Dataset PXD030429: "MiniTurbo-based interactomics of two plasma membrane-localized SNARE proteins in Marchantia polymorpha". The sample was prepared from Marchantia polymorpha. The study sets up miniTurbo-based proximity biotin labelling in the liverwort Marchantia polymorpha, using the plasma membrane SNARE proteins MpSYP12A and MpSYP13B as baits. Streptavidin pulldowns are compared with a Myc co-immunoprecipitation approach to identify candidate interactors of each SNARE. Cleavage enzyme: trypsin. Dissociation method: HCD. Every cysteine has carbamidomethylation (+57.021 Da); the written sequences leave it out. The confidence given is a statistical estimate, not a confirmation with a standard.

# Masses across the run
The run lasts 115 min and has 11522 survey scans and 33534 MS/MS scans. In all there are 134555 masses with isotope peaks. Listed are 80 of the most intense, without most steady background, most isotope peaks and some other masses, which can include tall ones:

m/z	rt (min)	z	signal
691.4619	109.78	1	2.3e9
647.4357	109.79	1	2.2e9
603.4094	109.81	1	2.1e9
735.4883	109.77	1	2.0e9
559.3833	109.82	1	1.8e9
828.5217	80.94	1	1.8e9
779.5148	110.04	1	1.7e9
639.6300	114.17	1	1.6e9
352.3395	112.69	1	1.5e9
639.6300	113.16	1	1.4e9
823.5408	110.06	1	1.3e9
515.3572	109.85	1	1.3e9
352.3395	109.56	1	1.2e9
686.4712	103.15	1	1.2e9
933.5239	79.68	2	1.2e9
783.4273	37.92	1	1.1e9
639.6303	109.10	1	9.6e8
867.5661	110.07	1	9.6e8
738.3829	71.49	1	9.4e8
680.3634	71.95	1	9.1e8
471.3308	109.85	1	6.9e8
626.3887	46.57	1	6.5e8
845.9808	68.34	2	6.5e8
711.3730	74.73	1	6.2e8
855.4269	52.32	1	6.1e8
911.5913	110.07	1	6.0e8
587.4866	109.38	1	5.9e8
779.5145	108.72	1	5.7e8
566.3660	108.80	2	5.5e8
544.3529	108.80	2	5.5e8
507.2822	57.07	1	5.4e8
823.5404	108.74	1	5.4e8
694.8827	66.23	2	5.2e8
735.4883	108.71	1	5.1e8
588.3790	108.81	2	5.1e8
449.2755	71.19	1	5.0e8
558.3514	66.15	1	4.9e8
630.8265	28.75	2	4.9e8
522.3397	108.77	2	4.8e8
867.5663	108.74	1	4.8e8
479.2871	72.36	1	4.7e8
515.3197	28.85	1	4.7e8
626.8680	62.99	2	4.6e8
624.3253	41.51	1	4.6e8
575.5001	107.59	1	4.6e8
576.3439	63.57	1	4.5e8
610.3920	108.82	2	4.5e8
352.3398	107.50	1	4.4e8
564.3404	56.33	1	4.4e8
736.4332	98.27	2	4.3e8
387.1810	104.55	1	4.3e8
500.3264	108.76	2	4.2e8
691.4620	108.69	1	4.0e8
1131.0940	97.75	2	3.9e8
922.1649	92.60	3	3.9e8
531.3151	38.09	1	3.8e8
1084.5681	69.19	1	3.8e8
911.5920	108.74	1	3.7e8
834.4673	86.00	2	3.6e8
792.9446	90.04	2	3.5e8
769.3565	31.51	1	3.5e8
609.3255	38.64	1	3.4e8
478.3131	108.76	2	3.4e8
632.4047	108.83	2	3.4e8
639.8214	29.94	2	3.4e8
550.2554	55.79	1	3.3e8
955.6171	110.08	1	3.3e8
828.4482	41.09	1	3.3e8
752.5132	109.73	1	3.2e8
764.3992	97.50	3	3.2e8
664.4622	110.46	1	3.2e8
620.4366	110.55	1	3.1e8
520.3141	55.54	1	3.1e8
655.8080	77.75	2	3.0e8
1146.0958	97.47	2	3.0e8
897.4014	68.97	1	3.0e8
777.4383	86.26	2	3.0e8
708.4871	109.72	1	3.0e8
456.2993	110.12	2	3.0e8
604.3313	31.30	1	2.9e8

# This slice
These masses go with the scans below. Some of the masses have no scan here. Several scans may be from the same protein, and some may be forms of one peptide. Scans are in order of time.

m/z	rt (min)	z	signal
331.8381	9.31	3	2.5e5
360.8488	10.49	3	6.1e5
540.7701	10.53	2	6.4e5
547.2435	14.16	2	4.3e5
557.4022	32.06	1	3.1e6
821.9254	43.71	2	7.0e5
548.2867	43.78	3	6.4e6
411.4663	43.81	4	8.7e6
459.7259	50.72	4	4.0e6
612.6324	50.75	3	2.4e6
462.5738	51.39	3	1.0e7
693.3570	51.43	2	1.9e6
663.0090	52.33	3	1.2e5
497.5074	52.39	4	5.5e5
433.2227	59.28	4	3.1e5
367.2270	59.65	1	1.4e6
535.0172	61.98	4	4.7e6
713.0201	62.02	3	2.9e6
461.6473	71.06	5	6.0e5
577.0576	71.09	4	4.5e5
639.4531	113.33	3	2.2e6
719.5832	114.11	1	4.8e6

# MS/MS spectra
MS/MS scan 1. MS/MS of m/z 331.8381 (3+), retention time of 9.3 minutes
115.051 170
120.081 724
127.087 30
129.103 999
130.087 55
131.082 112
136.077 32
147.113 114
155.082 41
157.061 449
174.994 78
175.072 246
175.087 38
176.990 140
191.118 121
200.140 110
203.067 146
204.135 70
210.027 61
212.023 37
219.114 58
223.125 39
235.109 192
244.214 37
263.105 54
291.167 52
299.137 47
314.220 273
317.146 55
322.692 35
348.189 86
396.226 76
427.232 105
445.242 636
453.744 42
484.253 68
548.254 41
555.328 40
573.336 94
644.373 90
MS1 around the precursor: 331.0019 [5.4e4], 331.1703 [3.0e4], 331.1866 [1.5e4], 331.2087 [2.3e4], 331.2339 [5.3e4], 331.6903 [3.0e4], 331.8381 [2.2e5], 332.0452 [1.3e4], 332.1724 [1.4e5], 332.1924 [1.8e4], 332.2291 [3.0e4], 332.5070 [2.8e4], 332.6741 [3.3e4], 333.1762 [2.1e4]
Assignments: y1-H2O at 129.103, F immonium at 120.081, y5 at 445.242, a2 at 175.072, int DF-CO at 235.109, b2 at 203.067, int FA-CO at 191.118, y1 at 147.113, int AK at 200.140, y5-H2O at 427.232, y6 at 573.336, y7 at 644.373, y4 at 348.189, y8++ at 396.226, y2 at 204.135, int FA at 219.114, y1-NH3 at 130.087, int DF at 263.105, y3 at 291.167, int PGSG at 299.137, y9++ at 453.744, int PG at 155.082, y6-H2O at 555.328, y5++ at 223.125, y7++ at 322.692, int PG-CO at 127.087
ID: SDFAKPGSGK
Conf.: near certain
Source protein: Chloride channel protein (Mp_3g25240, A0AAF6B4L8)

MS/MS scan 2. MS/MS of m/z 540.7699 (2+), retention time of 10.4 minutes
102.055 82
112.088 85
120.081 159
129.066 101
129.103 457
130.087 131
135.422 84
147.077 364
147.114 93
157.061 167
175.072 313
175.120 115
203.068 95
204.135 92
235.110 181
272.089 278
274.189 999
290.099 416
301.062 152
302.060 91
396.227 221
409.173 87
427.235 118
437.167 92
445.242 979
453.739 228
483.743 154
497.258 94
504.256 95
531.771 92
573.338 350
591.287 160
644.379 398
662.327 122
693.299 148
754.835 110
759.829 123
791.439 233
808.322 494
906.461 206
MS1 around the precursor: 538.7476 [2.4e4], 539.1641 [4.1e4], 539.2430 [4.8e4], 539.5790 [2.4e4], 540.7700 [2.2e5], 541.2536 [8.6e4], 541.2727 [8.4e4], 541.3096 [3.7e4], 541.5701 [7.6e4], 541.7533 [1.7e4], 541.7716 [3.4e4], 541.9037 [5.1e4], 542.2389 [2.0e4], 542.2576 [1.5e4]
Relative to scan 1, this peptide measures about 87.03 Da heavier. Recurring here: scan 1's y1, y2, y5, y6, y7, y8++ and y9++. Moved by the same mass: that scan's b2 to 290.099 (b3 here).
Assignments: y5 at 445.242, y1-H2O at 129.103, b3 at 290.099, y7 at 644.379, a2 at 147.077, y6 at 573.338, b2 at 175.072, b3-H2O at 272.089, y8 at 791.439, y9++ at 453.739, y8++ at 396.227, y9 at 906.461, b2-H2O at 157.061, F immonium at 120.081, y1-NH3 at 130.087, y5-H2O at 427.235, int SD at 203.068, y10++ at 497.258, y1 at 147.114, precursor-H2O++ at 531.771, y2 at 204.135, b4 at 437.167, a4 at 409.173
ID: SSDFAKPGSGK
Conf.: near certain
Source protein: Chloride channel protein (Mp_3g25240, A0AAF6B4L8)

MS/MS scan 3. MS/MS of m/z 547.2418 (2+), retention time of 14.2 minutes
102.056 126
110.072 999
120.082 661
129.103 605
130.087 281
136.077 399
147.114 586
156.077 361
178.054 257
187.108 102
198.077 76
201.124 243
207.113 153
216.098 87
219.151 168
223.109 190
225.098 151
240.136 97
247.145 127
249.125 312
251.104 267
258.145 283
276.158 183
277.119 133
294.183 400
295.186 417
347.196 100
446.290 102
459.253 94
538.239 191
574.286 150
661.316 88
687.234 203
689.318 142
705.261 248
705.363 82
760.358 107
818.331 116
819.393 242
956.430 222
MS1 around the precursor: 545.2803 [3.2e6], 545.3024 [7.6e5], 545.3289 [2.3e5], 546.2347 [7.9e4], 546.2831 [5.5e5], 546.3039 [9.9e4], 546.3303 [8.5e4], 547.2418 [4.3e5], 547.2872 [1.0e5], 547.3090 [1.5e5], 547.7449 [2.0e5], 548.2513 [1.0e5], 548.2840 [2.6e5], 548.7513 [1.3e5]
Assignments: H immonium at 110.072, y1-H2O at 129.103, y1 at 147.114, Y immonium at 136.077, y2-H2O at 258.145, y1-NH3 at 130.087, b6 at 705.261, y8 at 956.430, b6-H2O at 687.234, precursor-H2O++ at 538.239, y2 at 276.158, b2 at 225.098, E immonium at 102.056, b7 at 818.331
ID: HSDDSYIEK
Conf.: near certain
Source protein: Chloride channel protein (Mp_3g25240, A0AAF6B4L8)

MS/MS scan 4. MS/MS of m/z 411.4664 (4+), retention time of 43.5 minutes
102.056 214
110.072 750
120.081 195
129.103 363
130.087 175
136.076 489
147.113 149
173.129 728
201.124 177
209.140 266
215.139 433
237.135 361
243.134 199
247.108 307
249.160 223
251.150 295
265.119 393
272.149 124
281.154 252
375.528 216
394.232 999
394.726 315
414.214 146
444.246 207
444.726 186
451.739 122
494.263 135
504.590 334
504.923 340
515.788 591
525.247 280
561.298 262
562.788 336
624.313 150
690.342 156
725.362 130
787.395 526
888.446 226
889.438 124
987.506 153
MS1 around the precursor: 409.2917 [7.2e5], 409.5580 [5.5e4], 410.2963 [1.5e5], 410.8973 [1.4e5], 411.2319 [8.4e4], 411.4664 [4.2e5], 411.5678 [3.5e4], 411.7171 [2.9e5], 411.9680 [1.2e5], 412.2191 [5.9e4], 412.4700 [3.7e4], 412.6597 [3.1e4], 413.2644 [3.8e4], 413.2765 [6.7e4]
Assignments: H immonium at 110.072, y6 at 787.395, Y immonium at 136.076, a2 at 215.139, y1-H2O at 129.103, y9++ at 562.788, y4 at 561.298, y4++ at 281.154, y7 at 888.446, y9+++ at 375.528, E immonium at 102.056, b2 at 243.134, y7++ at 444.726, y1-NH3 at 130.087, y5 at 690.342, y8 at 987.506, y1 at 147.113, int YLH at 414.214, y8++ at 494.263, y4-H2O++ at 272.149
ID: IEYLHVTPEEREK
Conf.: near certain
Source protein: Chloride channel protein (Mp_3g25240, A0AAF6B4L8)

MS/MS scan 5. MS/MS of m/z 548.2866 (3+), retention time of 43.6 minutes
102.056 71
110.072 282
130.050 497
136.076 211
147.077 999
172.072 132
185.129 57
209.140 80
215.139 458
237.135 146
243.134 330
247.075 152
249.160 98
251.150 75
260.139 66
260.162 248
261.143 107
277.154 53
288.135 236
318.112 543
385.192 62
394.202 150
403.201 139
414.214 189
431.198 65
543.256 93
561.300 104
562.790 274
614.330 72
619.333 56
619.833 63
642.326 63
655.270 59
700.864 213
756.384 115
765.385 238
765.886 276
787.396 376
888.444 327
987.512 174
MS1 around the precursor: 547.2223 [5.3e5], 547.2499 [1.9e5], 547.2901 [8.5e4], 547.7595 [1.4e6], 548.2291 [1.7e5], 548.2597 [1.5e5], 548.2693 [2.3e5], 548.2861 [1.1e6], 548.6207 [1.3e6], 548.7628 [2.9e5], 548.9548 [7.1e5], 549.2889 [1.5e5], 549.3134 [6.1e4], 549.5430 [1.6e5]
Same neutral mass as scan 4, at another charge and at about the same time. Recurring here: scan 4's b2, y4, y6, y7, y8 and y9++.
Assignments: a2 at 215.139, y6 at 787.396, b2 at 243.134, y7 at 888.444, H immonium at 110.072, y12++ 13C at 765.886, y9++ at 562.790, y12++ at 765.385, y11++ at 700.864, Y immonium at 136.076, int YLH at 414.214, y8 at 987.512, y6++ at 394.202, int HV at 237.135, y12-H2O++ at 756.384, y4 at 561.300, int YL-CO at 249.160, int EYLH at 543.256, int HV-CO at 209.140, int LH at 251.150, E immonium at 102.056, y10++ 13C at 619.833, y6-H2O++ at 385.192, y10++ at 619.333, int YL at 277.154
ID: IEYLHVTPEEREK
Conf.: near certain
Source protein: Chloride channel protein (Mp_3g25240, A0AAF6B4L8)

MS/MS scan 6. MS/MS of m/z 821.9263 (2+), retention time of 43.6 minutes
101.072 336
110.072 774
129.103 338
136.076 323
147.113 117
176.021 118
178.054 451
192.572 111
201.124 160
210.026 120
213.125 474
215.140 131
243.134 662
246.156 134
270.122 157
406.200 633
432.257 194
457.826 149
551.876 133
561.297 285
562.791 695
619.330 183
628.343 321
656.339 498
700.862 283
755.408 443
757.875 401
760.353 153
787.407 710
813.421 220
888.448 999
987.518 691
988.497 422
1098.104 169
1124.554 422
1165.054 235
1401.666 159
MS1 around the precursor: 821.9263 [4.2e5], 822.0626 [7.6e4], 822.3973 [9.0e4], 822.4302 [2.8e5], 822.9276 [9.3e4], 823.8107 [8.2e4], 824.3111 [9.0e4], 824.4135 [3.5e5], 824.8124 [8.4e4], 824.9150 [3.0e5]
Same neutral mass as scan 5, at another charge and at about the same time. Recurring here: scan 5's b2, y4, y6, y7, y8, y9++, y10++ and y11++.
Assignments: y7 at 888.448, H immonium at 110.072, y6 at 787.407, y9++ at 562.791, y8 at 987.518, b2 at 243.134, b3 at 406.200, b5 at 656.339, b6 at 755.408, y9 at 1124.554, y1-H2O at 129.103, Y immonium at 136.076, a5 at 628.343, y4 at 561.297, y11++ at 700.862, precursor-NH3++ at 813.421, y3 at 432.257, y10++ at 619.330, int VT at 201.124, a2 at 215.140, y1 at 147.113
ID: IEYLHVTPEEREK
Conf.: near certain
Source protein: Chloride channel protein (Mp_3g25240, A0AAF6B4L8)

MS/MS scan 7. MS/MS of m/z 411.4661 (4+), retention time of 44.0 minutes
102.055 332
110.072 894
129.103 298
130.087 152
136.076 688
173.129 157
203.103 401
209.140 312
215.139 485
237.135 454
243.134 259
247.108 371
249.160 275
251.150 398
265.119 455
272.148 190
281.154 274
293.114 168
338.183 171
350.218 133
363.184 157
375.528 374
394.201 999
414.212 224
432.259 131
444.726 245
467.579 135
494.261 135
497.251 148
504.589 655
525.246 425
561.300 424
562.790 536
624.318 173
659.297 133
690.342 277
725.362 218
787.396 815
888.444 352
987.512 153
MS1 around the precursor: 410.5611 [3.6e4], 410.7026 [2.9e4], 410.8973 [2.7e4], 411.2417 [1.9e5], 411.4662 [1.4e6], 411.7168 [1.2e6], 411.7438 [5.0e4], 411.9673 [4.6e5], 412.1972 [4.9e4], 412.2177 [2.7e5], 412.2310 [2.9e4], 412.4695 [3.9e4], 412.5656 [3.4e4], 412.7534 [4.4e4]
The same precursor as scan 4. The peaks in common include that scan's y5, y6, y7, y7++, y8, y8++, y9++ and y9+++.
Assignments: y6++ at 394.201, H immonium at 110.072, y6 at 787.396, Y immonium at 136.076, y9++ at 562.790, a2 at 215.139, int EY-CO at 265.119, int HV at 237.135, y4 at 561.300, int LH at 251.150, y9+++ at 375.528, y7 at 888.444, E immonium at 102.055, int HV-CO at 209.140, y1-H2O at 129.103, y5 at 690.342, y4++ at 281.154, b2 at 243.134, y7++ at 444.726, int YLH at 414.212, y4-H2O++ at 272.148, int HVT at 338.183, int EY at 293.114, y8 at 987.512, y1-NH3 at 130.087, y11+++ at 467.579, y8++ at 494.261, int LHV at 350.218, y3 at 432.259
ID: IEYLHVTPEEREK
Conf.: near certain
Source protein: Chloride channel protein (Mp_3g25240, A0AAF6B4L8)

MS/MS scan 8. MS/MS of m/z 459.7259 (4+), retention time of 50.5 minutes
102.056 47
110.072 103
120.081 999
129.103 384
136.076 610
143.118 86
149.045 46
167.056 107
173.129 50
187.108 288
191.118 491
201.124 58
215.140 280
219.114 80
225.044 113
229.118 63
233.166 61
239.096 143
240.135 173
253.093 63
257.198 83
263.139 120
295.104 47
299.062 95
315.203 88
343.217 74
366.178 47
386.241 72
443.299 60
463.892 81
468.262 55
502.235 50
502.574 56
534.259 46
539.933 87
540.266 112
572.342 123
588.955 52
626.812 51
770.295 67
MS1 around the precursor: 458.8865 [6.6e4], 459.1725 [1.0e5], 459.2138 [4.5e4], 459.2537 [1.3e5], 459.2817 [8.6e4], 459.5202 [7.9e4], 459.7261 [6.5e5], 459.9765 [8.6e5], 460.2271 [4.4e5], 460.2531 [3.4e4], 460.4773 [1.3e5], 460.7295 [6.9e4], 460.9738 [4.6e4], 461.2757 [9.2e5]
Assignments: F immonium at 120.081, Y immonium at 136.076, a2 at 191.118, y2 at 187.108, y5 at 572.342, y14+++ 13C at 540.266, H immonium at 110.072, y3 at 315.203, y14+++ at 539.933, int KK at 257.198, y12+++ at 463.892, b2 at 219.114, y6++ at 343.217, int EKK at 386.241, int DH at 253.093, int LD at 229.118, y4 at 443.299, int LD-CO at 201.124, y13+++ 13C at 502.574, y8++ at 468.262, y15+++ at 588.955, y11++ at 626.812, y13+++ at 502.235, E immonium at 102.056, int LDH at 366.178
ID: AFLDHSDDSYIEKKPA
Conf.: near certain
Source protein: Chloride channel protein (Mp_3g25240, A0AAF6B4L8)

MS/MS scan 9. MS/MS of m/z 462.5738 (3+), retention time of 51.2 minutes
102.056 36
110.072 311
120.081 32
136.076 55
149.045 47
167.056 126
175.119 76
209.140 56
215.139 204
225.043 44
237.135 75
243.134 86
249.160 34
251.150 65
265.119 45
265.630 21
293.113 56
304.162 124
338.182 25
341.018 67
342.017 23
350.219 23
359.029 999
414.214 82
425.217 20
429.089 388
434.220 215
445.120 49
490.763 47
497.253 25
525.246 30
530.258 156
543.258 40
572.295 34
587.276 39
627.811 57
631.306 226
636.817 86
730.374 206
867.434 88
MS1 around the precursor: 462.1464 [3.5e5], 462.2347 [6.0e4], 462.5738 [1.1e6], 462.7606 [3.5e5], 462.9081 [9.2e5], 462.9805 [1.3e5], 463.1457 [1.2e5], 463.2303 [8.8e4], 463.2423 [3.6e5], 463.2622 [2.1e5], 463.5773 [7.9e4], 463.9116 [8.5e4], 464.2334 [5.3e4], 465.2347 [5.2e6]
Compared with scan 7, the neutral mass is about 257.14 Da lighter. Recurring here: scan 7's b2. Moved by the same mass, divided by the ion's charge: scan 7's y3 to 175.119 (y1 here), y4 to 304.162 (y2 here), y6 to 530.258 (y4 here), y6++ to 265.630 (y4++ here), y7 to 631.306 (y5 here).
Assignments: H immonium at 110.072, y5 at 631.306, y7++ at 434.220, y6 at 730.374, a2 at 215.139, y4 at 530.258, y2 at 304.162, y7 at 867.434, y10++ at 636.817, b2 at 243.134, int YLH at 414.214, y1 at 175.119, int HV at 237.135, int LH at 251.150, y10-H2O++ at 627.811, int HV-CO at 209.140, int EY at 293.113, Y immonium at 136.076, y8++ at 490.763, int EY-CO at 265.119, int EYLH at 543.258, E immonium at 102.056, y9++ at 572.295, int HVT at 338.182, int LHV at 350.219, y4++ at 265.630, y7-H2O++ at 425.217
ID: IEYLHVTPEER
Conf.: near certain
Source protein: Chloride channel protein (Mp_3g25240, A0AAF6B4L8)

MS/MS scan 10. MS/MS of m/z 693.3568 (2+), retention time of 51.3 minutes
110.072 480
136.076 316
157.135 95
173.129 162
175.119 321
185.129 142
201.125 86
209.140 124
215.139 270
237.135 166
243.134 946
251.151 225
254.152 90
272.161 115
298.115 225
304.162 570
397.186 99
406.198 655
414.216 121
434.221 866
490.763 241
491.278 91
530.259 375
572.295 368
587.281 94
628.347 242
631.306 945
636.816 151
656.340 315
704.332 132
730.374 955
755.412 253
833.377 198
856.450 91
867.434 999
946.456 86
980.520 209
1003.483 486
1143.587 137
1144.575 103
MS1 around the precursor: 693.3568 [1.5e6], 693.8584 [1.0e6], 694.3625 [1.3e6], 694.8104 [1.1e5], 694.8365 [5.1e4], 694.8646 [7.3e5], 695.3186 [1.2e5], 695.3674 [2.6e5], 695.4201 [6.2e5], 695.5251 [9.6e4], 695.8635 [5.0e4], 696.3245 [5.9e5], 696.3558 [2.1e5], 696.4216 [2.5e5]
Same neutral mass as scan 9, in a different charge state and at about the same time. The peaks in common include that scan's y4, y5, y6, y7, y7++, y8++, y9++ and y10++.
Assignments: y7 at 867.434, y6 at 730.374, b2 at 243.134, y5 at 631.306, y7++ at 434.221, b3 at 406.198, y2 at 304.162, H immonium at 110.072, y4 at 530.259, y9++ at 572.295, y1 at 175.119, Y immonium at 136.076, b5 at 656.340, a2 at 215.139, b6 at 755.412, a5 at 628.347, y8++ at 490.763, int LH at 251.151, y8 at 980.520, int HV at 237.135, int VT-CO at 173.129, y10++ at 636.816, y9 at 1143.587, int HV-CO at 209.140, int YLH at 414.216, b7 at 856.450, int VT at 201.125
ID: IEYLHVTPEER
Conf.: near certain
Source protein: Chloride channel protein (Mp_3g25240, A0AAF6B4L8)

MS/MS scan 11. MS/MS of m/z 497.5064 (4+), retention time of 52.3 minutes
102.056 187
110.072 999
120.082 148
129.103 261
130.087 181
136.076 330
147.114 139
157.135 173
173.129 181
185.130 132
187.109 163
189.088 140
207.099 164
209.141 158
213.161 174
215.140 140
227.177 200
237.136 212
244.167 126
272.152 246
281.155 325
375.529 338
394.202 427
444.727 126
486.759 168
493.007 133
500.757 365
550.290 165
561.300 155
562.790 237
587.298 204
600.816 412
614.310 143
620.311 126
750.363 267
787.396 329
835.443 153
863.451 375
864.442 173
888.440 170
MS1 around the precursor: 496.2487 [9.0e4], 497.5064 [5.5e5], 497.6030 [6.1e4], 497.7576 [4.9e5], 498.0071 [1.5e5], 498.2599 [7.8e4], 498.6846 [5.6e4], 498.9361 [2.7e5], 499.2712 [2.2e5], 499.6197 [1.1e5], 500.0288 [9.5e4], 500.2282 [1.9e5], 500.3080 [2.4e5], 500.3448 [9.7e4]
Against scan 6, this peptide measures about 344.16 Da heavier. Shared peaks include that scan's y1, y4, y6, y7 and y9++. Moved by the same mass: scan 6's b2 to 587.298 (b5 here), b3 to 750.363 (b6 here).
Assignments: H immonium at 110.072, y6++ at 394.202, b10++ at 600.816, b7 at 863.451, b8++ at 500.757, y9+++ at 375.529, Y immonium at 136.076, y6 at 787.396, y4++ at 281.155, b6 at 750.363, y1-H2O at 129.103, y4-H2O++ at 272.152, y9++ at 562.790, int HV at 237.136, b5 at 587.298, E immonium at 102.056, y1-NH3 at 130.087, y7 at 888.440, b9++ at 550.290, int HV-CO at 209.141, y4 at 561.300, b15+++ at 614.310, y1 at 147.114, precursor-H2O++++ at 493.007, y7++ at 444.727
ID: GMRIEYLHVTPEEREK
Conf.: near certain
Source protein: Chloride channel protein (Mp_3g25240, A0AAF6B4L8)

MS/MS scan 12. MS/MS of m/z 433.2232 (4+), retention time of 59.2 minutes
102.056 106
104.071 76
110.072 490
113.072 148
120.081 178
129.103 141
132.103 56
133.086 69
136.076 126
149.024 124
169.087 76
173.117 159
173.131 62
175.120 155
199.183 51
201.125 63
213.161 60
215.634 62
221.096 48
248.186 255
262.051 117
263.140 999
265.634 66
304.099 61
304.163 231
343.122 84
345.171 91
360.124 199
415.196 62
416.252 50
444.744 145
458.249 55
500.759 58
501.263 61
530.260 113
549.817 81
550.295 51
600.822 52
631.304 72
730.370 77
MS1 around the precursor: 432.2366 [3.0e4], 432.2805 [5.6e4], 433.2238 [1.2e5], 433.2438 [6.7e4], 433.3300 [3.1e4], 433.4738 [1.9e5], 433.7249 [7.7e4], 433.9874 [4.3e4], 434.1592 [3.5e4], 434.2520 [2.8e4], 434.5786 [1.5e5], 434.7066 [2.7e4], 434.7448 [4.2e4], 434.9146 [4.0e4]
Relative to scan 11, the neutral mass is about 257.13 Da lighter. Recurring here: that scan's b8++, b9++ and b10++. Moved by the same mass, divided by the ion's charge: that scan's y4 to 304.163 (y2 here), y6 to 530.260 (y4 here), y6++ to 265.634 (y4++ here), y7 to 631.304 (y5 here).
Assignments: H immonium at 110.072, y2 at 304.163, y1 at 175.120, Y immonium at 136.076, y4 at 530.260, E immonium at 102.056, b3 at 345.171, y6 at 730.370, y5 at 631.304, y4++ at 265.634, y3-H2O at 415.196, b8++ 13C at 501.263, b8++ at 500.759, b4 at 458.249, b10++ at 600.822, b9++ at 550.295
ID: GMRIEYLHVTPEER
Conf.: near certain
Source protein: Chloride channel protein (Mp_3g25240, A0AAF6B4L8)

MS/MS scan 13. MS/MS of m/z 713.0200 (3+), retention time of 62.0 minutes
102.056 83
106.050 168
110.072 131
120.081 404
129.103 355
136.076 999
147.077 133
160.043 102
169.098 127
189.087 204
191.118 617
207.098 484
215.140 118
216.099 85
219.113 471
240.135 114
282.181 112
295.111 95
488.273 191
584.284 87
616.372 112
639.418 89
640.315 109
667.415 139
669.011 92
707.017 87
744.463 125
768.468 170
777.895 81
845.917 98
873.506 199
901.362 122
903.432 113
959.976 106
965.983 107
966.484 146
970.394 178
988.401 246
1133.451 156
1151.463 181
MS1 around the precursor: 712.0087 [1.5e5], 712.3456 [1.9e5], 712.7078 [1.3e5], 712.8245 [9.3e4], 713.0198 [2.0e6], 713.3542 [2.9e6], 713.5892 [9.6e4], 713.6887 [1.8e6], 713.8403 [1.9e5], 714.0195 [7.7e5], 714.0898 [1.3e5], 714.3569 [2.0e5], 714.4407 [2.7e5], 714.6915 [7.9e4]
Against scan 8, this peptide measures about 301.16 Da heavier. Shared peaks include scan 8's b2. Moved by the same mass, divided by the ion's charge: that scan's y2 to 488.273 (y5 here), y3 to 616.372 (y6 here), y4 to 744.463 (y7 here), y5 to 873.506 (y8 here), y14+++ to 640.315 (y17+++ here).
Assignments: Y immonium at 136.076, a2 at 191.118, y2 at 207.098, b2 at 219.113, F immonium at 120.081, b9 at 988.401, y2-H2O at 189.087, y8 at 873.506, y5 at 488.273, b10 at 1151.463, b9-H2O at 970.394, y1 at 106.050, b10-H2O at 1133.451, b17++ 13C at 966.484, H immonium at 110.072, int PA at 169.098, y7 at 744.463, b8 at 901.362, int LT at 215.140, y16++ at 903.432, int PAL at 282.181, y6 at 616.372, y17+++ at 640.315, b17++ at 965.983, y17++ at 959.976, y15++ at 845.917, precursor-H2O+++ at 707.017, b5 at 584.284, E immonium at 102.056
ID: AFLDHSDDSYIEKKPALTS
Conf.: near certain
Source protein: Chloride channel protein (Mp_3g25240, A0AAF6B4L8)

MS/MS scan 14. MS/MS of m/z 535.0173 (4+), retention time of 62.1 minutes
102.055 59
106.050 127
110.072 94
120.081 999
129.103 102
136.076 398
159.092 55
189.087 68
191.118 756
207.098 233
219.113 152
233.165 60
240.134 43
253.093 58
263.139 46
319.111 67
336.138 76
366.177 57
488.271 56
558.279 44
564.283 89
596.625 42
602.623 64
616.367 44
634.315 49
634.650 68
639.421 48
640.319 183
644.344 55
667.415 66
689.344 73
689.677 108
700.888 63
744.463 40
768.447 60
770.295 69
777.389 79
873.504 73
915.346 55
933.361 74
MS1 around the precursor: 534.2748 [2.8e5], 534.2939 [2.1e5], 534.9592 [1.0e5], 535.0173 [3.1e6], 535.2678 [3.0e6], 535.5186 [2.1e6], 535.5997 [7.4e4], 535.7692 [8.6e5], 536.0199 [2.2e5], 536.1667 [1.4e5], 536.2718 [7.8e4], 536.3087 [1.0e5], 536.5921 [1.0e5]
The same neutral mass as scan 13, in a different charge state and at about the same time. Recurring here: that scan's b2, y1, y2, y5, y6, y7, y8 and y17+++.
Assignments: F immonium at 120.081, a2 at 191.118, Y immonium at 136.076, y2 at 207.098, y17+++ at 640.319, b2 at 219.113, y1 at 106.050, y18+++ 13C at 689.677, H immonium at 110.072, y15+++ at 564.283, y14++ at 777.389, y8 at 873.504, y18+++ at 689.344, y2-H2O at 189.087, y16+++ at 602.623, E immonium at 102.055, int DH at 253.093, int LDH at 366.177, y5 at 488.271, y6 at 616.367, y7 at 744.463
ID: AFLDHSDDSYIEKKPALTS
Conf.: near certain
Source protein: Chloride channel protein (Mp_3g25240, A0AAF6B4L8)

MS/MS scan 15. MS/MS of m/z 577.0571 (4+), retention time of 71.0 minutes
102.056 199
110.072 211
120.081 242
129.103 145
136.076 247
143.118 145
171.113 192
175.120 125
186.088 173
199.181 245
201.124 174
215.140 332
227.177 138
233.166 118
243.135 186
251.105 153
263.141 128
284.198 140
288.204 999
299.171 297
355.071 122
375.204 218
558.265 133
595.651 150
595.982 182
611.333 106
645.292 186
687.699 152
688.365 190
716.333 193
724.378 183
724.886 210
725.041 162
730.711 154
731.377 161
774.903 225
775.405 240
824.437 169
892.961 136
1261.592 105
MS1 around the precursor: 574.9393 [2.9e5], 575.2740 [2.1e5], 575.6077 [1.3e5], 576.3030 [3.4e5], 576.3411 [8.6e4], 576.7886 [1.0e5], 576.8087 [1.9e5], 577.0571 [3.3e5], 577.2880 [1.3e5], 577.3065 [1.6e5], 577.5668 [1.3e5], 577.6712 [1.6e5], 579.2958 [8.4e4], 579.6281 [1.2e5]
Assignments: y2 at 288.204, a2 at 215.140, Y immonium at 136.076, y12++ 13C at 775.405, y12++ at 774.903, H immonium at 110.072, y11++ 13C at 724.886, E immonium at 102.056, b2 at 243.135, y11++ at 724.378, y14+++ 13C at 595.982, int VT at 201.124, y13++ at 824.437, y17+++ at 730.711, y16+++ at 687.699, y14+++ at 595.651, y14++ at 892.961, y1 at 175.120, y9++ at 611.333
ID: IEYLHVTPEEREKYLDLR as its M+2 isotope
Conf.: near certain
Source protein: Chloride channel protein (Mp_3g25240, A0AAF6B4L8)

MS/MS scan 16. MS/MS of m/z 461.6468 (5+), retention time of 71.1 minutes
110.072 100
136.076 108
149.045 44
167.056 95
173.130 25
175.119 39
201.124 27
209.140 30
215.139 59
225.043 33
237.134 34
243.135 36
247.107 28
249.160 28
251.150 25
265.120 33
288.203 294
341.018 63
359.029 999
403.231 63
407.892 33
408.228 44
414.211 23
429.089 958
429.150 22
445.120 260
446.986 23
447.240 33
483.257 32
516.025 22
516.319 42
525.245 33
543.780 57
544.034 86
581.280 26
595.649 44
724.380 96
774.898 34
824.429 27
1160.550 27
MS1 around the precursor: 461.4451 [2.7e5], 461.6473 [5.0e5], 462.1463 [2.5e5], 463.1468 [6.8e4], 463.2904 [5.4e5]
Assignments: y2 at 288.203, Y immonium at 136.076, H immonium at 110.072, y11++ at 724.380, y3 at 403.231, a2 at 215.139, y9+++ 13C at 408.228, y14+++ at 595.649, y4 at 516.319, y1 at 175.119, b2 at 243.135, y12++ at 774.898, y9+++ at 407.892, y11+++ at 483.257
ID: IEYLHVTPEEREKYLDLR as its M+1 isotope
Conf.: near certain
Source protein: Chloride channel protein (Mp_3g25240, A0AAF6B4L8)

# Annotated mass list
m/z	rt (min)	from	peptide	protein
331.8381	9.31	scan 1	SDFAKPGSGK	Chloride channel protein (A0AAF6B4L8)
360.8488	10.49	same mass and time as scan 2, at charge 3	SSDFAKPGSGK	Chloride channel protein (A0AAF6B4L8)
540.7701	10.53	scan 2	SSDFAKPGSGK	Chloride channel protein (A0AAF6B4L8)
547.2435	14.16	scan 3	HSDDSYIEK	Chloride channel protein (A0AAF6B4L8)
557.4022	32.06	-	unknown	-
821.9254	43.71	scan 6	IEYLHVTPEEREK	Chloride channel protein (A0AAF6B4L8)
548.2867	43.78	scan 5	IEYLHVTPEEREK	Chloride channel protein (A0AAF6B4L8)
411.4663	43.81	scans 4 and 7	IEYLHVTPEEREK	Chloride channel protein (A0AAF6B4L8)
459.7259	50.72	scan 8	AFLDHSDDSYIEKKPA	Chloride channel protein (A0AAF6B4L8)
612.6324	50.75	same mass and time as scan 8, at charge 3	AFLDHSDDSYIEKKPA	Chloride channel protein (A0AAF6B4L8)
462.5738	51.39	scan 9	IEYLHVTPEER	Chloride channel protein (A0AAF6B4L8)
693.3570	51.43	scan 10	IEYLHVTPEER	Chloride channel protein (A0AAF6B4L8)
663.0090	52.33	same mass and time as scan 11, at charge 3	GMRIEYLHVTPEEREK	Chloride channel protein (A0AAF6B4L8)
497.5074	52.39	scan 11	GMRIEYLHVTPEEREK	Chloride channel protein (A0AAF6B4L8)
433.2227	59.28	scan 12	GMRIEYLHVTPEER	Chloride channel protein (A0AAF6B4L8)
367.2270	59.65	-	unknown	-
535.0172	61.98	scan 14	AFLDHSDDSYIEKKPALTS	Chloride channel protein (A0AAF6B4L8)
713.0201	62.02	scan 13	AFLDHSDDSYIEKKPALTS	Chloride channel protein (A0AAF6B4L8)
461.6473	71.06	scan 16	IEYLHVTPEEREKYLDLR as its M+1 isotope	Chloride channel protein (A0AAF6B4L8)
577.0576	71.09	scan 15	IEYLHVTPEEREKYLDLR as its M+2 isotope	Chloride channel protein (A0AAF6B4L8)
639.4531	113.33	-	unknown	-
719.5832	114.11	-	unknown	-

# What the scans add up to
- Scans 1, 2, 3, 4, 5, 6, 7, 8, 9, 10, 11, 12, 13, 14, 15 and 16: 10 peptides of Chloride channel protein (Mp_3g25240, A0AAF6B4L8). These scans cover residues 676-725 of its 792 residues.